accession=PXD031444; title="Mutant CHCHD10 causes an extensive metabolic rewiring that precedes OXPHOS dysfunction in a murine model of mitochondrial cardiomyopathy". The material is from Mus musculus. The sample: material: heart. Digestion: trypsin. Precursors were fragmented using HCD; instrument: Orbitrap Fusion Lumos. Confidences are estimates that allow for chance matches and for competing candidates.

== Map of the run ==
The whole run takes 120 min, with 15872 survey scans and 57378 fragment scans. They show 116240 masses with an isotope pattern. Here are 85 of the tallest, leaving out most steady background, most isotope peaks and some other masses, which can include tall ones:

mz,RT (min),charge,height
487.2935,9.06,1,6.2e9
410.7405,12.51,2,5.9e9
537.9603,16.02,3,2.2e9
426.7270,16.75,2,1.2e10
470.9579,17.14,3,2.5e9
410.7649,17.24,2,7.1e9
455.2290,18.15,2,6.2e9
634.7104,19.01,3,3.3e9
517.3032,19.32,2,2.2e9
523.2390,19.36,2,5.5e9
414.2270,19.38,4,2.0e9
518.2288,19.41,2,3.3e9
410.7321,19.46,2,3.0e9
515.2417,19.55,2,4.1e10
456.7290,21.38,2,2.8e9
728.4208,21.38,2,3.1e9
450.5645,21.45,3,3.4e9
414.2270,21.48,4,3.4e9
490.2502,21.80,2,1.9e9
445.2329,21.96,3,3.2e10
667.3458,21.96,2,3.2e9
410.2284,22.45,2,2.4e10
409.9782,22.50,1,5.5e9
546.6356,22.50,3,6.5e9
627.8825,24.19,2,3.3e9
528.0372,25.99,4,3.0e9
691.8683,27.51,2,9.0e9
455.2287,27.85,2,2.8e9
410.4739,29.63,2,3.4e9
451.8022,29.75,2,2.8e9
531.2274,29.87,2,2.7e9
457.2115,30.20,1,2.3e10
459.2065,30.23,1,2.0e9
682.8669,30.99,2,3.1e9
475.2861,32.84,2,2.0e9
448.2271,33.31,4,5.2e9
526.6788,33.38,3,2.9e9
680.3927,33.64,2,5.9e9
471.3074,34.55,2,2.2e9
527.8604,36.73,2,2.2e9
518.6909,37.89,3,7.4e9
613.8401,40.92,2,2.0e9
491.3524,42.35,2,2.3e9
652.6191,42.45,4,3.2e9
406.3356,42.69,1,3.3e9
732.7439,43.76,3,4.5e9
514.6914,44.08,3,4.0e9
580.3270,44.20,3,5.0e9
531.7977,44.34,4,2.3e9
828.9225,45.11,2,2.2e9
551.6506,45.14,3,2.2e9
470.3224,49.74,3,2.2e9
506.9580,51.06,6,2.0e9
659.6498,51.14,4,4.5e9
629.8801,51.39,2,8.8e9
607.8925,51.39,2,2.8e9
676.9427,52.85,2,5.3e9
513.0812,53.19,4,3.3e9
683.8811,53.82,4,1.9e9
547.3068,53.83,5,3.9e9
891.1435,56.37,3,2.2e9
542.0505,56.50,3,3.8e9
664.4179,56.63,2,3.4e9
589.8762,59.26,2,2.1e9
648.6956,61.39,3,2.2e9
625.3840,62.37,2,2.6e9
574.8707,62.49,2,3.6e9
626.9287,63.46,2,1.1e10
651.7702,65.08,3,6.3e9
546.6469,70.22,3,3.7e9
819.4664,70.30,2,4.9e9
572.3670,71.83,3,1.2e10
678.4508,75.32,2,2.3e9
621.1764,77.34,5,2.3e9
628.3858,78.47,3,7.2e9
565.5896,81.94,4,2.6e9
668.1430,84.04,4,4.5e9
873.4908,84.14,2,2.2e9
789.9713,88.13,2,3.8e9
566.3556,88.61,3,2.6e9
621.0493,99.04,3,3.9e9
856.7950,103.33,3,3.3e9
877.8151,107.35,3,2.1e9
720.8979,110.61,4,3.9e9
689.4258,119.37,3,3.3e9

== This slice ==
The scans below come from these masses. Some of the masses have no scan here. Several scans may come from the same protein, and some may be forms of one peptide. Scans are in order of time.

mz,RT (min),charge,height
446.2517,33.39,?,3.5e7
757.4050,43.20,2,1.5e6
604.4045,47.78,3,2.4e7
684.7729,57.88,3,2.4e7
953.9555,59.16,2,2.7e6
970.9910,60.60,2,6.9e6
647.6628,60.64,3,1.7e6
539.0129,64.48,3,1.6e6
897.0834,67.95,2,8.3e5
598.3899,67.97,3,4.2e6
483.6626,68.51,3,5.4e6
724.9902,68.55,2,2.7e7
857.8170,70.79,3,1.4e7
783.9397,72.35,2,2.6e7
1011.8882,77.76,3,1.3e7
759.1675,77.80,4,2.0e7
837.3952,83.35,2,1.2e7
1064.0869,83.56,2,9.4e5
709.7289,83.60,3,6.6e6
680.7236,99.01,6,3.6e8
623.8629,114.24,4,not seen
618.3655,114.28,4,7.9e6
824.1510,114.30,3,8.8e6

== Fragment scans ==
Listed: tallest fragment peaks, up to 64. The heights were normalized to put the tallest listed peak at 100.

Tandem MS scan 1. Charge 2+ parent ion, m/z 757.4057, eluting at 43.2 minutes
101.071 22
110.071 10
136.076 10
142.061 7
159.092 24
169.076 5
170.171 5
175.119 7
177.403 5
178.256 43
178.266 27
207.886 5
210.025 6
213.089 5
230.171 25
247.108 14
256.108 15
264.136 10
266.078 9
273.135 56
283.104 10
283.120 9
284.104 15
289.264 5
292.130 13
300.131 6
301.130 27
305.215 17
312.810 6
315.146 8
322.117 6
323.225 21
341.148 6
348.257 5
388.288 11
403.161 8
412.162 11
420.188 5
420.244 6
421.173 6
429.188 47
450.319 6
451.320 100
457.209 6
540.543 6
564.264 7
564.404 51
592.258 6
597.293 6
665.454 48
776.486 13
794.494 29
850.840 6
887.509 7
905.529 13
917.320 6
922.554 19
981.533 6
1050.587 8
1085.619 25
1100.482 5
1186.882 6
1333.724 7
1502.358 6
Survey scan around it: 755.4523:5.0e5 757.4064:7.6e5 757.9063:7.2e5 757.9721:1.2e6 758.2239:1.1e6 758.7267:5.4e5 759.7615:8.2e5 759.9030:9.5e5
Leading candidate: NWQYQETIK(tmtpro)
Confidence: 99%
Peak annotations:
451.320	y_1+
273.135	a_2+
564.404	y_2+
665.454	y_3+
429.188	b_3+
794.494	y_4+
301.130	b_2+
1085.619	y_6+
159.092	imm. W
101.071	imm. Q
922.554	y_5+
305.215	cleaved tag
284.104	b_2-NH3+
905.529	y_5-NH3+
776.486	y_4-H2O+
292.130	internal-QY
412.162	b_3-NH3+
136.076	imm. Y
264.136	internal-QY-CO
283.120	b_2-H2O+
403.161	internal-YQE-H2O
315.146	internal-WQ
592.258	b_4+
421.173	internal-YQE
420.188	internal-QYQ

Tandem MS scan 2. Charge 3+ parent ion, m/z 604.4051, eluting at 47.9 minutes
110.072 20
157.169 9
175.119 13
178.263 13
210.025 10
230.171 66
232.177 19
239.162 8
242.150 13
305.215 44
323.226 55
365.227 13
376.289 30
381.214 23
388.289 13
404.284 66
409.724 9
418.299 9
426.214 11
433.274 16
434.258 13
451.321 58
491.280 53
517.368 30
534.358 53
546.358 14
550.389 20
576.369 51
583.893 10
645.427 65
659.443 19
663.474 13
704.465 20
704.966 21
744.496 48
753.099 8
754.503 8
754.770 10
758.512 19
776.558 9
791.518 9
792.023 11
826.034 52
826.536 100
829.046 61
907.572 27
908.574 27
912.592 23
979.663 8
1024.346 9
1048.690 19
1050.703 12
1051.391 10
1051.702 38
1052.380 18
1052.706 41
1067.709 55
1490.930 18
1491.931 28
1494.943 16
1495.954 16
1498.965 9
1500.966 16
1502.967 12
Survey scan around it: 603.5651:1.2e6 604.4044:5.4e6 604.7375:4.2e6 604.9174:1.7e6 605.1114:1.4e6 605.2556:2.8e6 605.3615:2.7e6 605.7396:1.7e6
Leading candidate: (tmtpro)-VIQVPSK(tmtpro)K(tmtpro)
Confidence: 99%
Peak annotations:
404.284	b_1+
645.427	b_3+
451.321	y_1+
1067.709	y_4+
534.358	y_4++
744.496	b_4+
305.215	cleaved tag
517.368	b_2+
376.289	a_1+
704.966	y_7++ isotope
704.465	y_7++
583.893	y_5++

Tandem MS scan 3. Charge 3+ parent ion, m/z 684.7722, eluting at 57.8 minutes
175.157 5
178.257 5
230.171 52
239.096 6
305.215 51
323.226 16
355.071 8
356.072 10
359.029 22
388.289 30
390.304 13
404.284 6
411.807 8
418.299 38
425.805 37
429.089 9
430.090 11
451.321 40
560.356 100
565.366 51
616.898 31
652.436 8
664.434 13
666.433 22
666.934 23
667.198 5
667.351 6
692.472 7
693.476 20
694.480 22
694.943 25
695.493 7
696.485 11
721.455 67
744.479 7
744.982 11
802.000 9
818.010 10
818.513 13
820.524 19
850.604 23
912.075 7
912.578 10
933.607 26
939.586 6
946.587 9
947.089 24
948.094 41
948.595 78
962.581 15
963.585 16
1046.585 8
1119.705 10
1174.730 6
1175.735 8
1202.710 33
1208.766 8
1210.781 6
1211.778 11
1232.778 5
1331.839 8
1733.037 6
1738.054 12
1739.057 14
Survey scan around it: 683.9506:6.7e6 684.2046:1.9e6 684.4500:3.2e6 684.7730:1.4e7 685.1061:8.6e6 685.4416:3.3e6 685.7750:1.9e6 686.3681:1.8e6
Leading candidate: (tmtpro)-LK(tmtpro)PGDLVGVNK(tmtpro)
Confidence: 99%
Peak annotations:
560.356	b_5++
721.455	y_4+
305.215	cleaved tag
565.366	y_2+
451.321	y_1+
418.299	b_1+
425.805	b_2++
1202.710	y_9+
616.898	b_6++
933.607	y_6+
694.943	b_8++
850.604	b_2+
666.934	b_7++ isotope
666.433	b_7++
820.524	y_5+
390.304	a_1+
818.513	y_10++ isotope
664.434	y_3+
744.982	b_9++ isotope
1119.705	b_5+
818.010	y_10++
744.479	b_9++
1232.778	b_6+

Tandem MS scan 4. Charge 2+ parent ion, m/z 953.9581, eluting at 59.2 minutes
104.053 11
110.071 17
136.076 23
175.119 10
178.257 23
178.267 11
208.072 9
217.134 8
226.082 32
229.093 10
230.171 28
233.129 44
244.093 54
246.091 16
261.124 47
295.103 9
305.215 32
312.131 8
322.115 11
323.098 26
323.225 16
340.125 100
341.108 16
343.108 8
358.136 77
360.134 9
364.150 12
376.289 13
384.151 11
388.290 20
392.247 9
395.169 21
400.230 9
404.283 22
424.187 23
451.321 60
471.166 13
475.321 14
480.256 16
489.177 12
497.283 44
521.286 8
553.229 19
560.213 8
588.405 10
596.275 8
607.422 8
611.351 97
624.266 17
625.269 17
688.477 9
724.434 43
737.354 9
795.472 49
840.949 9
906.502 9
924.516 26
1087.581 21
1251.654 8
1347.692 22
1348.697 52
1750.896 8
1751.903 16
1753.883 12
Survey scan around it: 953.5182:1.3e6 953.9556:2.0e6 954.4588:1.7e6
Leading candidate: ENNMAPYYEALC(cam)K(tmtpro)
Confidence: 99%
Peak annotations:
340.125	b_3-H2O+
611.351	y_2+
358.136	b_3+
451.321	y_1+
244.093	b_2+
795.472	y_4+
261.124	internal-PY
233.129	internal-PY-CO
724.434	y_3+
305.215	cleaved tag
226.082	b_2-H2O+
924.516	y_5+
424.187	internal-PYY
136.076	imm. Y
1347.692	y_8+
1087.581	y_6+
553.229	internal-PYYE
624.266	internal-PYYEA
341.108	b_3-NH3+
246.091	internal-NM
471.166	b_4-H2O+
364.150	internal-YEA
489.177	b_4+
104.053	imm. M
229.093	internal-NN
360.134	internal-NNM
737.354	internal-PYYEAL
906.502	y_5-H2O+
560.213	b_5+

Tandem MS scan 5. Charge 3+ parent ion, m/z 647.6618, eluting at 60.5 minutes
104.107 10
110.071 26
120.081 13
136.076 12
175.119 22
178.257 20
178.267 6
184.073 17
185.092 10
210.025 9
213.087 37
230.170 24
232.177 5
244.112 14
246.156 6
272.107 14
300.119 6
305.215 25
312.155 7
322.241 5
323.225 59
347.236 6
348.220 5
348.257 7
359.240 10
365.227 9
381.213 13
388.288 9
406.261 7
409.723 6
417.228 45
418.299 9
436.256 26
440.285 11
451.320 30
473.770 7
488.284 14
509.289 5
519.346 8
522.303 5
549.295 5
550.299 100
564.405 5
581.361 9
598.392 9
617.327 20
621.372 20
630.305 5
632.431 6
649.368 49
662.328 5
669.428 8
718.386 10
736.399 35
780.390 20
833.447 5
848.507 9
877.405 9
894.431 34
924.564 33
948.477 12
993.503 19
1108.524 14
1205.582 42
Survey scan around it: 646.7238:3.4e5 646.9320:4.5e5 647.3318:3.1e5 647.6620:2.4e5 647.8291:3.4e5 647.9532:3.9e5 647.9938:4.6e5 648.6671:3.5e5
Leading candidate: (tmtpro)-MNVSPDVNYEELAR
Confidence: 99%
Peak annotations:
550.299	b_2+
649.368	b_3+
1205.582	y_10+
213.087	internal-PD
736.399	b_4+
894.431	y_7+
436.256	b_1+
305.215	cleaved tag
175.119	y_1+
780.390	y_6+
621.372	a_3+
617.327	y_5+
993.503	y_8+
1108.524	y_9+
488.284	y_4+
948.477	b_6+
136.076	imm. Y
185.092	internal-SP
359.240	y_3+
718.386	b_4-H2O+
877.405	y_7-NH3+
312.155	internal-PDV
300.119	internal-SPD
246.156	y_2+
833.447	b_5+
522.303	a_2+

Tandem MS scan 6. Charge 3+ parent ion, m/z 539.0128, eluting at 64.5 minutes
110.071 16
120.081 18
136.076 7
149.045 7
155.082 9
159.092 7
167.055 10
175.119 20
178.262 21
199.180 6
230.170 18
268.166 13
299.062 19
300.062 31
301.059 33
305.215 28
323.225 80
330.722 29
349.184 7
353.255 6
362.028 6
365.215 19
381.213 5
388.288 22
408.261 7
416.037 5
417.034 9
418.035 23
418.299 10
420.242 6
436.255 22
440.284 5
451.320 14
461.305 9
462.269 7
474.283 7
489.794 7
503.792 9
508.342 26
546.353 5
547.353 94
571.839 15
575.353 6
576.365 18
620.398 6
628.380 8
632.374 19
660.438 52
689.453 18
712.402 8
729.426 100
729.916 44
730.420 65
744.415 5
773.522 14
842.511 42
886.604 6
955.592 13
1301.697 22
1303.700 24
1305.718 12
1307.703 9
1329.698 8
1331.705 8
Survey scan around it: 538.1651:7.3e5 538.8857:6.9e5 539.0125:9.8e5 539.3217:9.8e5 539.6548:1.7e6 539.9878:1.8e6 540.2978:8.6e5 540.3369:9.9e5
Leading candidate: NK(tmtpro)LILPGLISSR
Confidence: 99%
Peak annotations:
729.426	y_7+
547.353	b_2+
660.438	b_3+
842.511	y_8+
330.722	b_3++
305.215	cleaved tag
175.119	y_1+
632.374	y_6+
365.215	y_7++
773.522	b_4+
955.592	y_9+
268.166	internal-LPG
712.402	y_7-NH3+
462.269	y_4+
349.184	y_3+
575.353	y_5+
886.604	b_5+

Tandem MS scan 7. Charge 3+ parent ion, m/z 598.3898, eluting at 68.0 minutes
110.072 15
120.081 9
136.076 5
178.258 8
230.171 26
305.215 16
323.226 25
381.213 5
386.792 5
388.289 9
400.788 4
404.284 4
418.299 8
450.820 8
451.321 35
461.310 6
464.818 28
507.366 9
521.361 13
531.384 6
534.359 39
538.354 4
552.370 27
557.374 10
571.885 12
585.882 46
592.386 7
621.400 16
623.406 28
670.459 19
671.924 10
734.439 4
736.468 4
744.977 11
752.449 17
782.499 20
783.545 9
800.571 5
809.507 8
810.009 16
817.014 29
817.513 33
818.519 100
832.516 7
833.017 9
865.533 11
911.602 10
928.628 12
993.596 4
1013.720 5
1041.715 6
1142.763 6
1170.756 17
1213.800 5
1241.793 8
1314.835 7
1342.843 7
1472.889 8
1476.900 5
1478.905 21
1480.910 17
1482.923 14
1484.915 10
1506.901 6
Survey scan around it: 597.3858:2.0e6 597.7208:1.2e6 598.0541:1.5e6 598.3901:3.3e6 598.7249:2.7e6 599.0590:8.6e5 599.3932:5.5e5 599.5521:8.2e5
Leading candidate: (tmtpro)-RLLLQLEATK(tmtpro)
Confidence: 99%
Peak annotations:
585.882	b_7++
534.359	y_2-H2O+
451.321	y_1+
623.406	y_3+
464.818	b_5++
552.370	y_2+
670.459	b_3-NH3+
1170.756	b_7+
752.449	y_4+
621.400	b_8++
305.215	cleaved tag
521.361	b_6++
928.628	b_5+
865.533	y_5+
911.602	b_5-NH3+
671.924	b_9++
557.374	b_2-NH3+
783.545	b_4-NH3+
1241.793	b_8+
1342.843	b_9+
592.386	precursor-H2O+++
1314.835	y_9-H2O+
1041.715	b_6+
1142.763	a_7+
1013.720	a_6+
1213.800	a_8+
800.571	b_4+
400.788	b_4++
734.439	y_4-H2O+
993.596	y_6+

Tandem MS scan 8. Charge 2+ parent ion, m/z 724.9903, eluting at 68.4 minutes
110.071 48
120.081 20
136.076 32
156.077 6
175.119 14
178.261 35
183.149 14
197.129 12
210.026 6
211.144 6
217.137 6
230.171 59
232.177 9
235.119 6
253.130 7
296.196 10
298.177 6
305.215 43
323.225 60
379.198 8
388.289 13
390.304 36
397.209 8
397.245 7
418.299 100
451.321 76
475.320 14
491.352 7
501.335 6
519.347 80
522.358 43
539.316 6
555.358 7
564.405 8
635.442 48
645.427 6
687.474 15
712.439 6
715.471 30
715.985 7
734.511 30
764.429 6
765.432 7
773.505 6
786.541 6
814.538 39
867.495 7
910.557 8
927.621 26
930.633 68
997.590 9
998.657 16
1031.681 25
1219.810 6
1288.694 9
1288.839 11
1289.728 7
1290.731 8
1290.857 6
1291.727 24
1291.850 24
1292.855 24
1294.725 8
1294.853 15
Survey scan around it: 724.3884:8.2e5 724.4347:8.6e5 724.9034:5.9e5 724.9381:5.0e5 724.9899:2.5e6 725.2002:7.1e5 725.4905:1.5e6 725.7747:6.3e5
Leading candidate: (tmtpro)-LTPVVLAK(tmtpro)
Confidence: 99%
Peak annotations:
418.299	b_1+
519.347	b_2+
451.321	y_1+
930.633	y_6+
635.442	y_3+
522.358	y_2+
305.215	cleaved tag
814.538	b_5+
390.304	a_1+
734.511	y_4+
715.471	b_4+
927.621	b_6+
1031.681	y_7+
998.657	b_7+
687.474	a_4+
197.129	internal-PV
296.196	internal-PVV
491.352	a_2+
715.985	precursor-H2O++
397.245	internal-TPVV
786.541	a_5+
501.335	b_2-H2O+
298.177	internal-TPV

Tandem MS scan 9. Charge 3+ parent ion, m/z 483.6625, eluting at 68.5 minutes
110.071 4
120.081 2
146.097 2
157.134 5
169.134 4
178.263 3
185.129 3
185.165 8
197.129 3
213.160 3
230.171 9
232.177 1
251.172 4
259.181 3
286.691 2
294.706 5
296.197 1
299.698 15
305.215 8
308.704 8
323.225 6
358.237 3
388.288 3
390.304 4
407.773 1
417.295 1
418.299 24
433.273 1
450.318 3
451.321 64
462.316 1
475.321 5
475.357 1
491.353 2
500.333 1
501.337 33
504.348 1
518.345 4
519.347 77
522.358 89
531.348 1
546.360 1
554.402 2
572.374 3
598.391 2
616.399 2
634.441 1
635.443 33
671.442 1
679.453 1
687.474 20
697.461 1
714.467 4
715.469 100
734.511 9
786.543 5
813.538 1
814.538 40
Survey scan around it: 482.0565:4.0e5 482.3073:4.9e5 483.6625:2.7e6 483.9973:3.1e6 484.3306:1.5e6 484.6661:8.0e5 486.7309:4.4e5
The same neutral mass as scan 8, in a different charge state and at about the same time. Recurring here: scan 8's b_1+, b_2+, b_4+, b_5+, y_1+, y_2+, y_3+ and y_4+.
Leading candidate: (tmtpro)-LTPVVLAK(tmtpro)
Confidence: 99%
Peak annotations:
715.469	b_4+
522.358	y_2+
519.347	b_2+
451.321	y_1+
814.538	b_5+
635.443	y_3+
501.337	b_2-H2O+
418.299	b_1+
687.474	a_4+
734.511	y_4+
305.215	cleaved tag
185.165	internal-VL-CO
157.134	internal-LA-CO
786.543	a_5+
169.134	internal-PV-CO
390.304	a_1+
213.160	internal-VL
185.129	internal-LA
197.129	internal-PV
491.353	a_2+
598.391	b_3-H2O+
616.399	b_3+
296.197	internal-PVV
417.295	y_5++
697.461	b_4-H2O+
504.348	y_2-H2O+

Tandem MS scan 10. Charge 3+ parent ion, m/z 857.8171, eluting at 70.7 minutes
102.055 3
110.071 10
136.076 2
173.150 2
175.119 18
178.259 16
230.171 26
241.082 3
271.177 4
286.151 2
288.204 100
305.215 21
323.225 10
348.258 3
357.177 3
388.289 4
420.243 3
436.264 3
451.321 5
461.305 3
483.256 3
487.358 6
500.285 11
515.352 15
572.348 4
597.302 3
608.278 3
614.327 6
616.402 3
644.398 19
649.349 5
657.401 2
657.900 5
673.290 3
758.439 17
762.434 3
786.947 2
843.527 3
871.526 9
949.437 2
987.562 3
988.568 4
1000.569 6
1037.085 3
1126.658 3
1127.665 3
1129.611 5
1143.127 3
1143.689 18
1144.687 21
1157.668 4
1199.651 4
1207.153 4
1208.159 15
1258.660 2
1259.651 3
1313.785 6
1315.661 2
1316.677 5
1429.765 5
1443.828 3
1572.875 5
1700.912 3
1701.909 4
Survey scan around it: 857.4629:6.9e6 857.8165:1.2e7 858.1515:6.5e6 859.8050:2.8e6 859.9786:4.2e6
Leading candidate: (tmtpro)-PLENLEEEGLPK(tmtpro)NPDLR
Confidence: 99%
Peak annotations:
288.204	y_2+
1144.687	y_7+ isotope
305.215	cleaved tag
644.398	b_3+
175.119	y_1+
1143.689	y_7+
758.439	b_4+
515.352	b_2+
500.285	y_4+
871.526	b_5+
1000.569	b_6+
614.327	y_5+
1313.785	y_9+
487.358	a_2+
1129.611	b_7+
271.177	y_2-NH3+
572.348	y_7++
1701.909	y_12+ isotope
616.402	a_3+
1127.665	y_7-NH3+ isotope
1126.658	y_7-NH3+
102.055	imm. E
357.177	internal-LEN
843.527	a_5+
597.302	y_5-NH3+
483.256	y_4-NH3+
1700.912	y_12+
657.401	y_9++
1315.661	b_9+
1258.660	b_8+

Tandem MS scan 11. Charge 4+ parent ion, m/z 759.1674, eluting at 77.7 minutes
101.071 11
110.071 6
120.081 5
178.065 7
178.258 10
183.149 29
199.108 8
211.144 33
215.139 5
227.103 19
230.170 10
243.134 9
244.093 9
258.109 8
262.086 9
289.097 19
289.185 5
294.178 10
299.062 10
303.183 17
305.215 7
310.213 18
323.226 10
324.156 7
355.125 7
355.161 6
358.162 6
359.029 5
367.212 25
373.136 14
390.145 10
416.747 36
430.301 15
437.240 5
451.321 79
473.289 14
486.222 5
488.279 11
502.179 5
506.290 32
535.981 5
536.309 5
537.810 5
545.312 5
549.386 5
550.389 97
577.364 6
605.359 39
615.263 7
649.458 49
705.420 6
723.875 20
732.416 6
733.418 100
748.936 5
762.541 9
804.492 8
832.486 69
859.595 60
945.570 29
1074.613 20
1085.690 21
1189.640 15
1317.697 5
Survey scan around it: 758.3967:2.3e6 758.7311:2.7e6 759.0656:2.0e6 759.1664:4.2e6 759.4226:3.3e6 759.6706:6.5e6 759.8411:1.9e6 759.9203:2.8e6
Leading candidate: (tmtpro)-GGSVQVLEDQELTC(cam)QPEPLVVK(tmtpro)
Confidence: 99%
Peak annotations:
733.418	b_5+
550.389	y_2+
451.321	y_1+
832.486	b_6+
859.595	y_5+
649.458	y_3+
605.359	b_4+
211.144	internal-PL
506.290	b_3+
945.570	b_7+
183.149	internal-PL-CO
1085.690	y_7+
1074.613	b_8+
227.103	internal-PE
289.097	internal-C(cam)Q
310.213	internal-PLV
430.301	y_5++
1189.640	b_9+
373.136	internal-EDQ
101.071	imm. Q
488.279	b_3-H2O+
390.145	internal-TC(cam)Q
762.541	y_4+
262.086	internal-TC(cam)
243.134	internal-LE
244.093	internal-DQ
258.109	internal-QE
199.108	internal-PE-CO
804.492	a_6+
305.215	cleaved tag
324.156	internal-PEP
355.125	internal-EDQ-H2O
358.162	internal-LED
355.161	internal-QPE
705.420	a_5+
577.364	a_4+
486.222	internal-LEDQ
437.240	internal-PEPL
536.309	internal-PEPLV
1317.697	b_10+
502.179	internal-EDQE
215.139	internal-LT

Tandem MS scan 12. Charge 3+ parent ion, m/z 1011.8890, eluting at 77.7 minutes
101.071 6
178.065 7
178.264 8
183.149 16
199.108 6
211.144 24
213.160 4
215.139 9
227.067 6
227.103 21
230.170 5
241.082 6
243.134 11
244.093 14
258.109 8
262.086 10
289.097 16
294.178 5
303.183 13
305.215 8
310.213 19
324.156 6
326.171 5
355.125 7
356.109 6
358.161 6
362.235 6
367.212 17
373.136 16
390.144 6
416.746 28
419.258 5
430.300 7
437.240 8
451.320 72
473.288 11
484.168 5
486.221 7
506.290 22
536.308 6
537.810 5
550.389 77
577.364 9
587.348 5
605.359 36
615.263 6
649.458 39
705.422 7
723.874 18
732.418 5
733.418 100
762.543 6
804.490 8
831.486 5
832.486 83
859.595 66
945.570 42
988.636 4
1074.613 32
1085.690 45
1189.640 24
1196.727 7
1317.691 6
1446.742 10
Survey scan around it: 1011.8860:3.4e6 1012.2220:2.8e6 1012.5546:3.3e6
Same neutral mass as scan 11, at another charge and at about the same time. Shared peaks include scan 11's b_10+, y_1+, y_2+, y_3+, y_4+, y_5+, y_5++ and y_7+.
Leading candidate: (tmtpro)-GGSVQVLEDQELTC(cam)QPEPLVVK(tmtpro)
Confidence: 99%
Peak annotations:
733.418	b_5+
832.486	b_6+
550.389	y_2+
451.320	y_1+
859.595	y_5+
1085.690	y_7+
945.570	b_7+
649.458	y_3+
605.359	b_4+
1074.613	b_8+
211.144	internal-PL
1189.640	b_9+
506.290	b_3+
227.103	internal-PE
310.213	internal-PLV
373.136	internal-EDQ
183.149	internal-PL-CO
289.097	internal-C(cam)Q
244.093	internal-DQ
243.134	internal-LE
262.086	internal-TC(cam)
1446.742	b_11+
577.364	a_4+
215.139	internal-LT
305.215	cleaved tag
804.490	a_6+
437.240	internal-PEPL
258.109	internal-QE
486.221	internal-LEDQ
705.422	a_5+
355.125	internal-EDQ-H2O
1196.727	y_8-NH3+
430.300	y_5++
390.144	internal-TC(cam)Q
324.156	internal-PEP
358.161	internal-LED
536.308	internal-PEPLV
101.071	imm. Q
199.108	internal-PE-CO
362.235	b_1+
762.543	y_4+
1317.691	b_10+
419.258	b_2+
587.348	b_4-H2O+
213.160	internal-VL
988.636	y_6+

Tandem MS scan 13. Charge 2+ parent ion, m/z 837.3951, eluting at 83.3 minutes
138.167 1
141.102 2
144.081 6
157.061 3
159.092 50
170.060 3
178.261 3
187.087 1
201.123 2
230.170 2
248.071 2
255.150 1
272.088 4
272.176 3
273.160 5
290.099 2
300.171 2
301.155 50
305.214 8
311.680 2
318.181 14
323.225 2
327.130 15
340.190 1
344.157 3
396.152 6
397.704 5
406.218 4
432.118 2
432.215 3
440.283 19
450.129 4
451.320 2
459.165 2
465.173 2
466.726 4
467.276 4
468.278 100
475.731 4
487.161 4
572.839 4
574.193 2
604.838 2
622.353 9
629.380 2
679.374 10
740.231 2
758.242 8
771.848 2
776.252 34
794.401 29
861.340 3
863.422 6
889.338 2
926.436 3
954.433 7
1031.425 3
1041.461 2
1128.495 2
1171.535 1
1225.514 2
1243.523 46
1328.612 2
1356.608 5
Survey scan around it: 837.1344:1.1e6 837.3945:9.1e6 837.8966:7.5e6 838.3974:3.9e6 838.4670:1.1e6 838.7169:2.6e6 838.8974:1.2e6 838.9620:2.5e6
Leading candidate: (tmtpro)-YPGGDC(cam)SSDIWI
Confidence: 99%
Peak annotations:
468.278	b_1+
159.092	imm. W
1243.523	b_9+
794.401	b_5+
440.283	a_1+
327.130	internal-PGGD
318.181	y_2+
679.374	b_4+
622.353	b_3+
305.214	cleaved tag
954.433	b_6+
1356.608	b_10+
487.161	internal-PGGDC(cam)
272.088	internal-SSD-H2O
450.129	internal-DC(cam)SS
926.436	a_6+
1041.461	b_7+
300.171	y_2-H2O+
1225.514	b_9-H2O+
1328.612	a_10+
574.193	internal-PGGDC(cam)S
290.099	internal-SSD
1128.495	b_8+
248.071	internal-C(cam)S

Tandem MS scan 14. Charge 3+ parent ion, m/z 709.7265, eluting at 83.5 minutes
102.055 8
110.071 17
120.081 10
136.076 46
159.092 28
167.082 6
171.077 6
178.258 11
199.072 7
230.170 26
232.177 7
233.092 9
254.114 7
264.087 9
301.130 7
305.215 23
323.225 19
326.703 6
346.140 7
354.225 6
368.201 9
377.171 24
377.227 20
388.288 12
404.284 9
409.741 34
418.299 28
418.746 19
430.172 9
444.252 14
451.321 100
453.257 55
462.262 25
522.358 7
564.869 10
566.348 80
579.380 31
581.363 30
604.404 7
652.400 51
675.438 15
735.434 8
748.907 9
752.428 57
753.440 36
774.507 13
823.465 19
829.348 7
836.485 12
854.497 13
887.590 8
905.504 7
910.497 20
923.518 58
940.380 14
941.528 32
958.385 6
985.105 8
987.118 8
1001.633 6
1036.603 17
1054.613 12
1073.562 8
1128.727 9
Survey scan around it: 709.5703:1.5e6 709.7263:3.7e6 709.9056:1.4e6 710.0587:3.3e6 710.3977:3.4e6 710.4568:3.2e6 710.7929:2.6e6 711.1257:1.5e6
Leading candidate: (tmtpro)-LYATTSLYSAWDK(tmtpro)
Confidence: 99%
Peak annotations:
451.321	y_1+
566.348	y_2+
923.518	b_6-H2O+
752.428	y_3+
652.400	b_3+
136.076	imm. Y
941.528	b_6+
581.363	b_2+
159.092	imm. W
418.299	b_1+
305.215	cleaved tag
910.497	y_5+
823.465	y_4+
1036.603	b_7-H2O+
854.497	b_5+
1054.613	b_7+
836.485	b_5-H2O+
368.201	y_3-NH3++
1073.562	y_6+
735.434	b_4-H2O+

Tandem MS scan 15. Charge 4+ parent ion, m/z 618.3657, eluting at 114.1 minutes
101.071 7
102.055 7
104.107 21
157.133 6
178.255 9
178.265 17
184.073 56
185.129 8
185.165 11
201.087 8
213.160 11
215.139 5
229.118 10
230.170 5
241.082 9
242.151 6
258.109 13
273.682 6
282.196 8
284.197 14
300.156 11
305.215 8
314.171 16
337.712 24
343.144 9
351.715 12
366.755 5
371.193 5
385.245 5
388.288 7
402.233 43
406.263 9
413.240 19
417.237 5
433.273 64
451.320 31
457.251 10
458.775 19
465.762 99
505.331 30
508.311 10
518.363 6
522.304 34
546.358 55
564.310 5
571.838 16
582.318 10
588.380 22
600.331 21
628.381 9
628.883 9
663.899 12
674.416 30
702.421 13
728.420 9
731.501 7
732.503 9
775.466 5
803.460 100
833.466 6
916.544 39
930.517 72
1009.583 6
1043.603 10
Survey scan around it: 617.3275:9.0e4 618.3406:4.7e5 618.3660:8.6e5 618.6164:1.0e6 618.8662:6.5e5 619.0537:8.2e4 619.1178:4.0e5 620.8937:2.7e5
Leading candidate: (tmtpro)-QIQELVEAIVLPMNHK(tmtpro)
Confidence: 99%
Peak annotations:
803.460	b_4+
465.762	y_5++
930.517	y_5+
433.273	b_1+
546.358	b_2+
916.544	b_5+
522.304	y_6++
451.320	y_1+
674.416	b_3+
588.380	y_2+
413.240	internal-LVEA
571.838	y_7++
314.171	internal-EAI
284.197	internal-AIV
258.109	internal-QE
702.421	y_3+
663.899	y_9++
351.715	y_3++
300.156	internal-VEA
185.165	internal-LV-CO
213.160	internal-LV
457.251	y_5-NH3++
229.118	internal-VE
1043.603	y_6+
728.420	y_10++
343.144	internal-PMN
628.883	y_8++ isotope
628.381	y_8++
185.129	internal-AI
305.215	cleaved tag
201.087	internal-EA
101.071	imm. Q
102.055	imm. E
833.466	y_4+
157.133	internal-AI-CO
518.363	a_2+
242.151	internal-IQ
775.466	a_4+
371.193	internal-IQE
417.237	y_4++

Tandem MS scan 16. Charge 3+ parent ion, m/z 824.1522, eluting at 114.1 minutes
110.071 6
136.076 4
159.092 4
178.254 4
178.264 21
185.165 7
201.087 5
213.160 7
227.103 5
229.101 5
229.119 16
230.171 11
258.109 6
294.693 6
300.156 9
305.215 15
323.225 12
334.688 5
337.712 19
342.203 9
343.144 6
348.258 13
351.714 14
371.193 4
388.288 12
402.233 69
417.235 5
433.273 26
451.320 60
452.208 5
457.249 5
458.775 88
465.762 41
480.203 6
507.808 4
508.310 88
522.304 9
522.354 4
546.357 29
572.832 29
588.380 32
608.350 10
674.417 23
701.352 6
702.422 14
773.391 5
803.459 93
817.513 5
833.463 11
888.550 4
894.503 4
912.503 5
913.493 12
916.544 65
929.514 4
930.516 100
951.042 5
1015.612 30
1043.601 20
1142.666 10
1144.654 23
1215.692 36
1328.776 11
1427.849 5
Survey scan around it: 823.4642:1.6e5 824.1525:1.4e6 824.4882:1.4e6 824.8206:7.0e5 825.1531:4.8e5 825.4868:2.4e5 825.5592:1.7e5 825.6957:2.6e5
Same neutral mass as scan 15, at another charge and at about the same time. Shared peaks include that scan's y_3+, y_3++, y_4+, y_4++, y_5+, y_5++, y_6+ and y_6++.
Leading candidate: (tmtpro)-QIQELVEAIVLPMNHK(tmtpro)
Confidence: 99%
Peak annotations:
930.516	y_5+
803.459	b_4+
916.544	b_5+
451.320	y_1+
465.762	y_5++
1215.692	b_8+
588.380	y_2+
1015.612	b_6+
546.357	b_2+
433.273	b_1+
1144.654	b_7+
674.417	b_3+
1043.601	y_6+
229.119	internal-VE
305.215	cleaved tag
702.422	y_3+
351.714	y_3++
913.493	y_5-NH3+
1328.776	b_9+
833.463	y_4+
1142.666	y_7+
300.156	internal-VEA
342.203	internal-ELV
522.304	y_6++
213.160	internal-LV
185.165	internal-LV-CO
343.144	internal-PMN
480.203	internal-PMNH
258.109	internal-QE
294.693	y_2++
110.071	imm. H
457.249	y_5-NH3++
1427.849	b_10+
417.235	y_4++
229.101	internal-PM
201.087	internal-EA
371.193	internal-IQE
888.550	a_5+

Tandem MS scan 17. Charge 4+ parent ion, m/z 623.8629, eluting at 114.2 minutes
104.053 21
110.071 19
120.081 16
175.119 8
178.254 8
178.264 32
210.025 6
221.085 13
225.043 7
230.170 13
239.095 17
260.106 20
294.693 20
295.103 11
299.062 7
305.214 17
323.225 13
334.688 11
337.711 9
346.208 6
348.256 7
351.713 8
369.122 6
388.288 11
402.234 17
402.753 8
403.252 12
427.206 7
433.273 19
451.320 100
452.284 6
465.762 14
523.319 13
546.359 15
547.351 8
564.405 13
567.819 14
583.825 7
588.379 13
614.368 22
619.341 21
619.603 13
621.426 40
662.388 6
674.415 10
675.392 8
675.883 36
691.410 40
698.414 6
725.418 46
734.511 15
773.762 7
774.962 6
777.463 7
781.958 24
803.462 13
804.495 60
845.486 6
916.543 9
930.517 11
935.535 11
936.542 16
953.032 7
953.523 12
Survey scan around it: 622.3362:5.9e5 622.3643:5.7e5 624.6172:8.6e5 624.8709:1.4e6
Relative to scan 16, the neutral mass is about 21.99 Da heavier. Shared peaks include that scan's b_4+, b_5+, y_1+, y_2+, y_2++, y_3++, y_5+ and y_5++.
Leading candidate: (tmtpro)-QIQELVEAIVLPMNHK(tmtpro) with a sodium ion in place of a proton (+21.982 Da); the site is not settled
Confidence: 90%
Peak annotations:
451.320	y_1+
104.053	imm. M
294.693	y_2++
110.071	imm. H
433.273	b_1+
305.214	cleaved tag
546.359	b_2+
465.762	y_5++
803.462	b_4+
619.603	precursor-NH3++++
588.379	y_2+
930.517	y_5+
674.415	b_3+
916.543	b_5+
351.713	y_3++
845.486	y_12++

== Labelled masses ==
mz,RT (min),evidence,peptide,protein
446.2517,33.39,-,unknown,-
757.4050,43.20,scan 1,NWQYQETIK(tmtpro),Psmd6
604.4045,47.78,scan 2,(tmtpro)-VIQVPSK(tmtpro)K(tmtpro),Selenbp1 (or a close relative)
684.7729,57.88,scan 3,(tmtpro)-LK(tmtpro)PGDLVGVNK(tmtpro),Psmc3
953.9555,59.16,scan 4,ENNMAPYYEALC(cam)K(tmtpro),Psmd6
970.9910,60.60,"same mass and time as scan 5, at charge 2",(tmtpro)-MNVSPDVNYEELAR,Psmc3
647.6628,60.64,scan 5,(tmtpro)-MNVSPDVNYEELAR,Psmc3
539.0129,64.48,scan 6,NK(tmtpro)LILPGLISSR,Selenbp1 (or a close relative)
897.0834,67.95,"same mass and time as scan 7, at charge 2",(tmtpro)-RLLLQLEATK(tmtpro),Dctn2
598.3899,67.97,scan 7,(tmtpro)-RLLLQLEATK(tmtpro),Dctn2
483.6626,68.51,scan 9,(tmtpro)-LTPVVLAK(tmtpro),Dctn2
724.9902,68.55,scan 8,(tmtpro)-LTPVVLAK(tmtpro),Dctn2
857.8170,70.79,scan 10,(tmtpro)-PLENLEEEGLPK(tmtpro)NPDLR,Psmd6
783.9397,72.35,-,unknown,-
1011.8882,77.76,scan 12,(tmtpro)-GGSVQVLEDQELTC(cam)QPEPLVVK(tmtpro),Selenbp1 (or a close relative)
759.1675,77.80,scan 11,(tmtpro)-GGSVQVLEDQELTC(cam)QPEPLVVK(tmtpro),Selenbp1 (or a close relative)
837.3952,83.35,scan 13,(tmtpro)-YPGGDC(cam)SSDIWI,Selenbp1 (or a close relative)
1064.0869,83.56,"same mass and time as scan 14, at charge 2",(tmtpro)-LYATTSLYSAWDK(tmtpro),Selenbp1
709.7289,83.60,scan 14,(tmtpro)-LYATTSLYSAWDK(tmtpro),Selenbp1
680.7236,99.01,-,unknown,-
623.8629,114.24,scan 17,"(tmtpro)-QIQELVEAIVLPMNHK(tmtpro) and a sodium ion in place of a proton (+21.982 Da), position not fixed by the fragments",Psmc3
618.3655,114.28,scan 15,(tmtpro)-QIQELVEAIVLPMNHK(tmtpro),Psmc3
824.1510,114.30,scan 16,(tmtpro)-QIQELVEAIVLPMNHK(tmtpro),Psmc3

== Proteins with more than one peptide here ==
- Scans 1, 4 and 10: 3 peptides of 26S proteasome non-ATPase regulatory subunit 6 (Psmd6, Q99JI4). These scans cover residues 2-18, 47-59 and 363-371 of its 389 residues.
- Scans 2, 6, 11, 12, 13 and 14: 5 peptides of Methanethiol oxidase (Selenbp1, P17563). These scans cover residues 92-103, 290-297, 358-379, 399-411 and 461-472 of its 472 residues. 4 of the peptides could also come from a close relative.
- Scans 3, 5, 15, 16 and 17: 3 peptides of 26S proteasome regulatory subunit 6A (Psmc3, O88685). These scans cover residues 148-158, 197-212 and 376-389 of its 442 residues.
- Scans 7, 8 and 9: 2 peptides of Dynactin subunit 2 (Dctn2, Q99KJ8). These scans cover residues 133-140 and 176-185 of its 402 residues.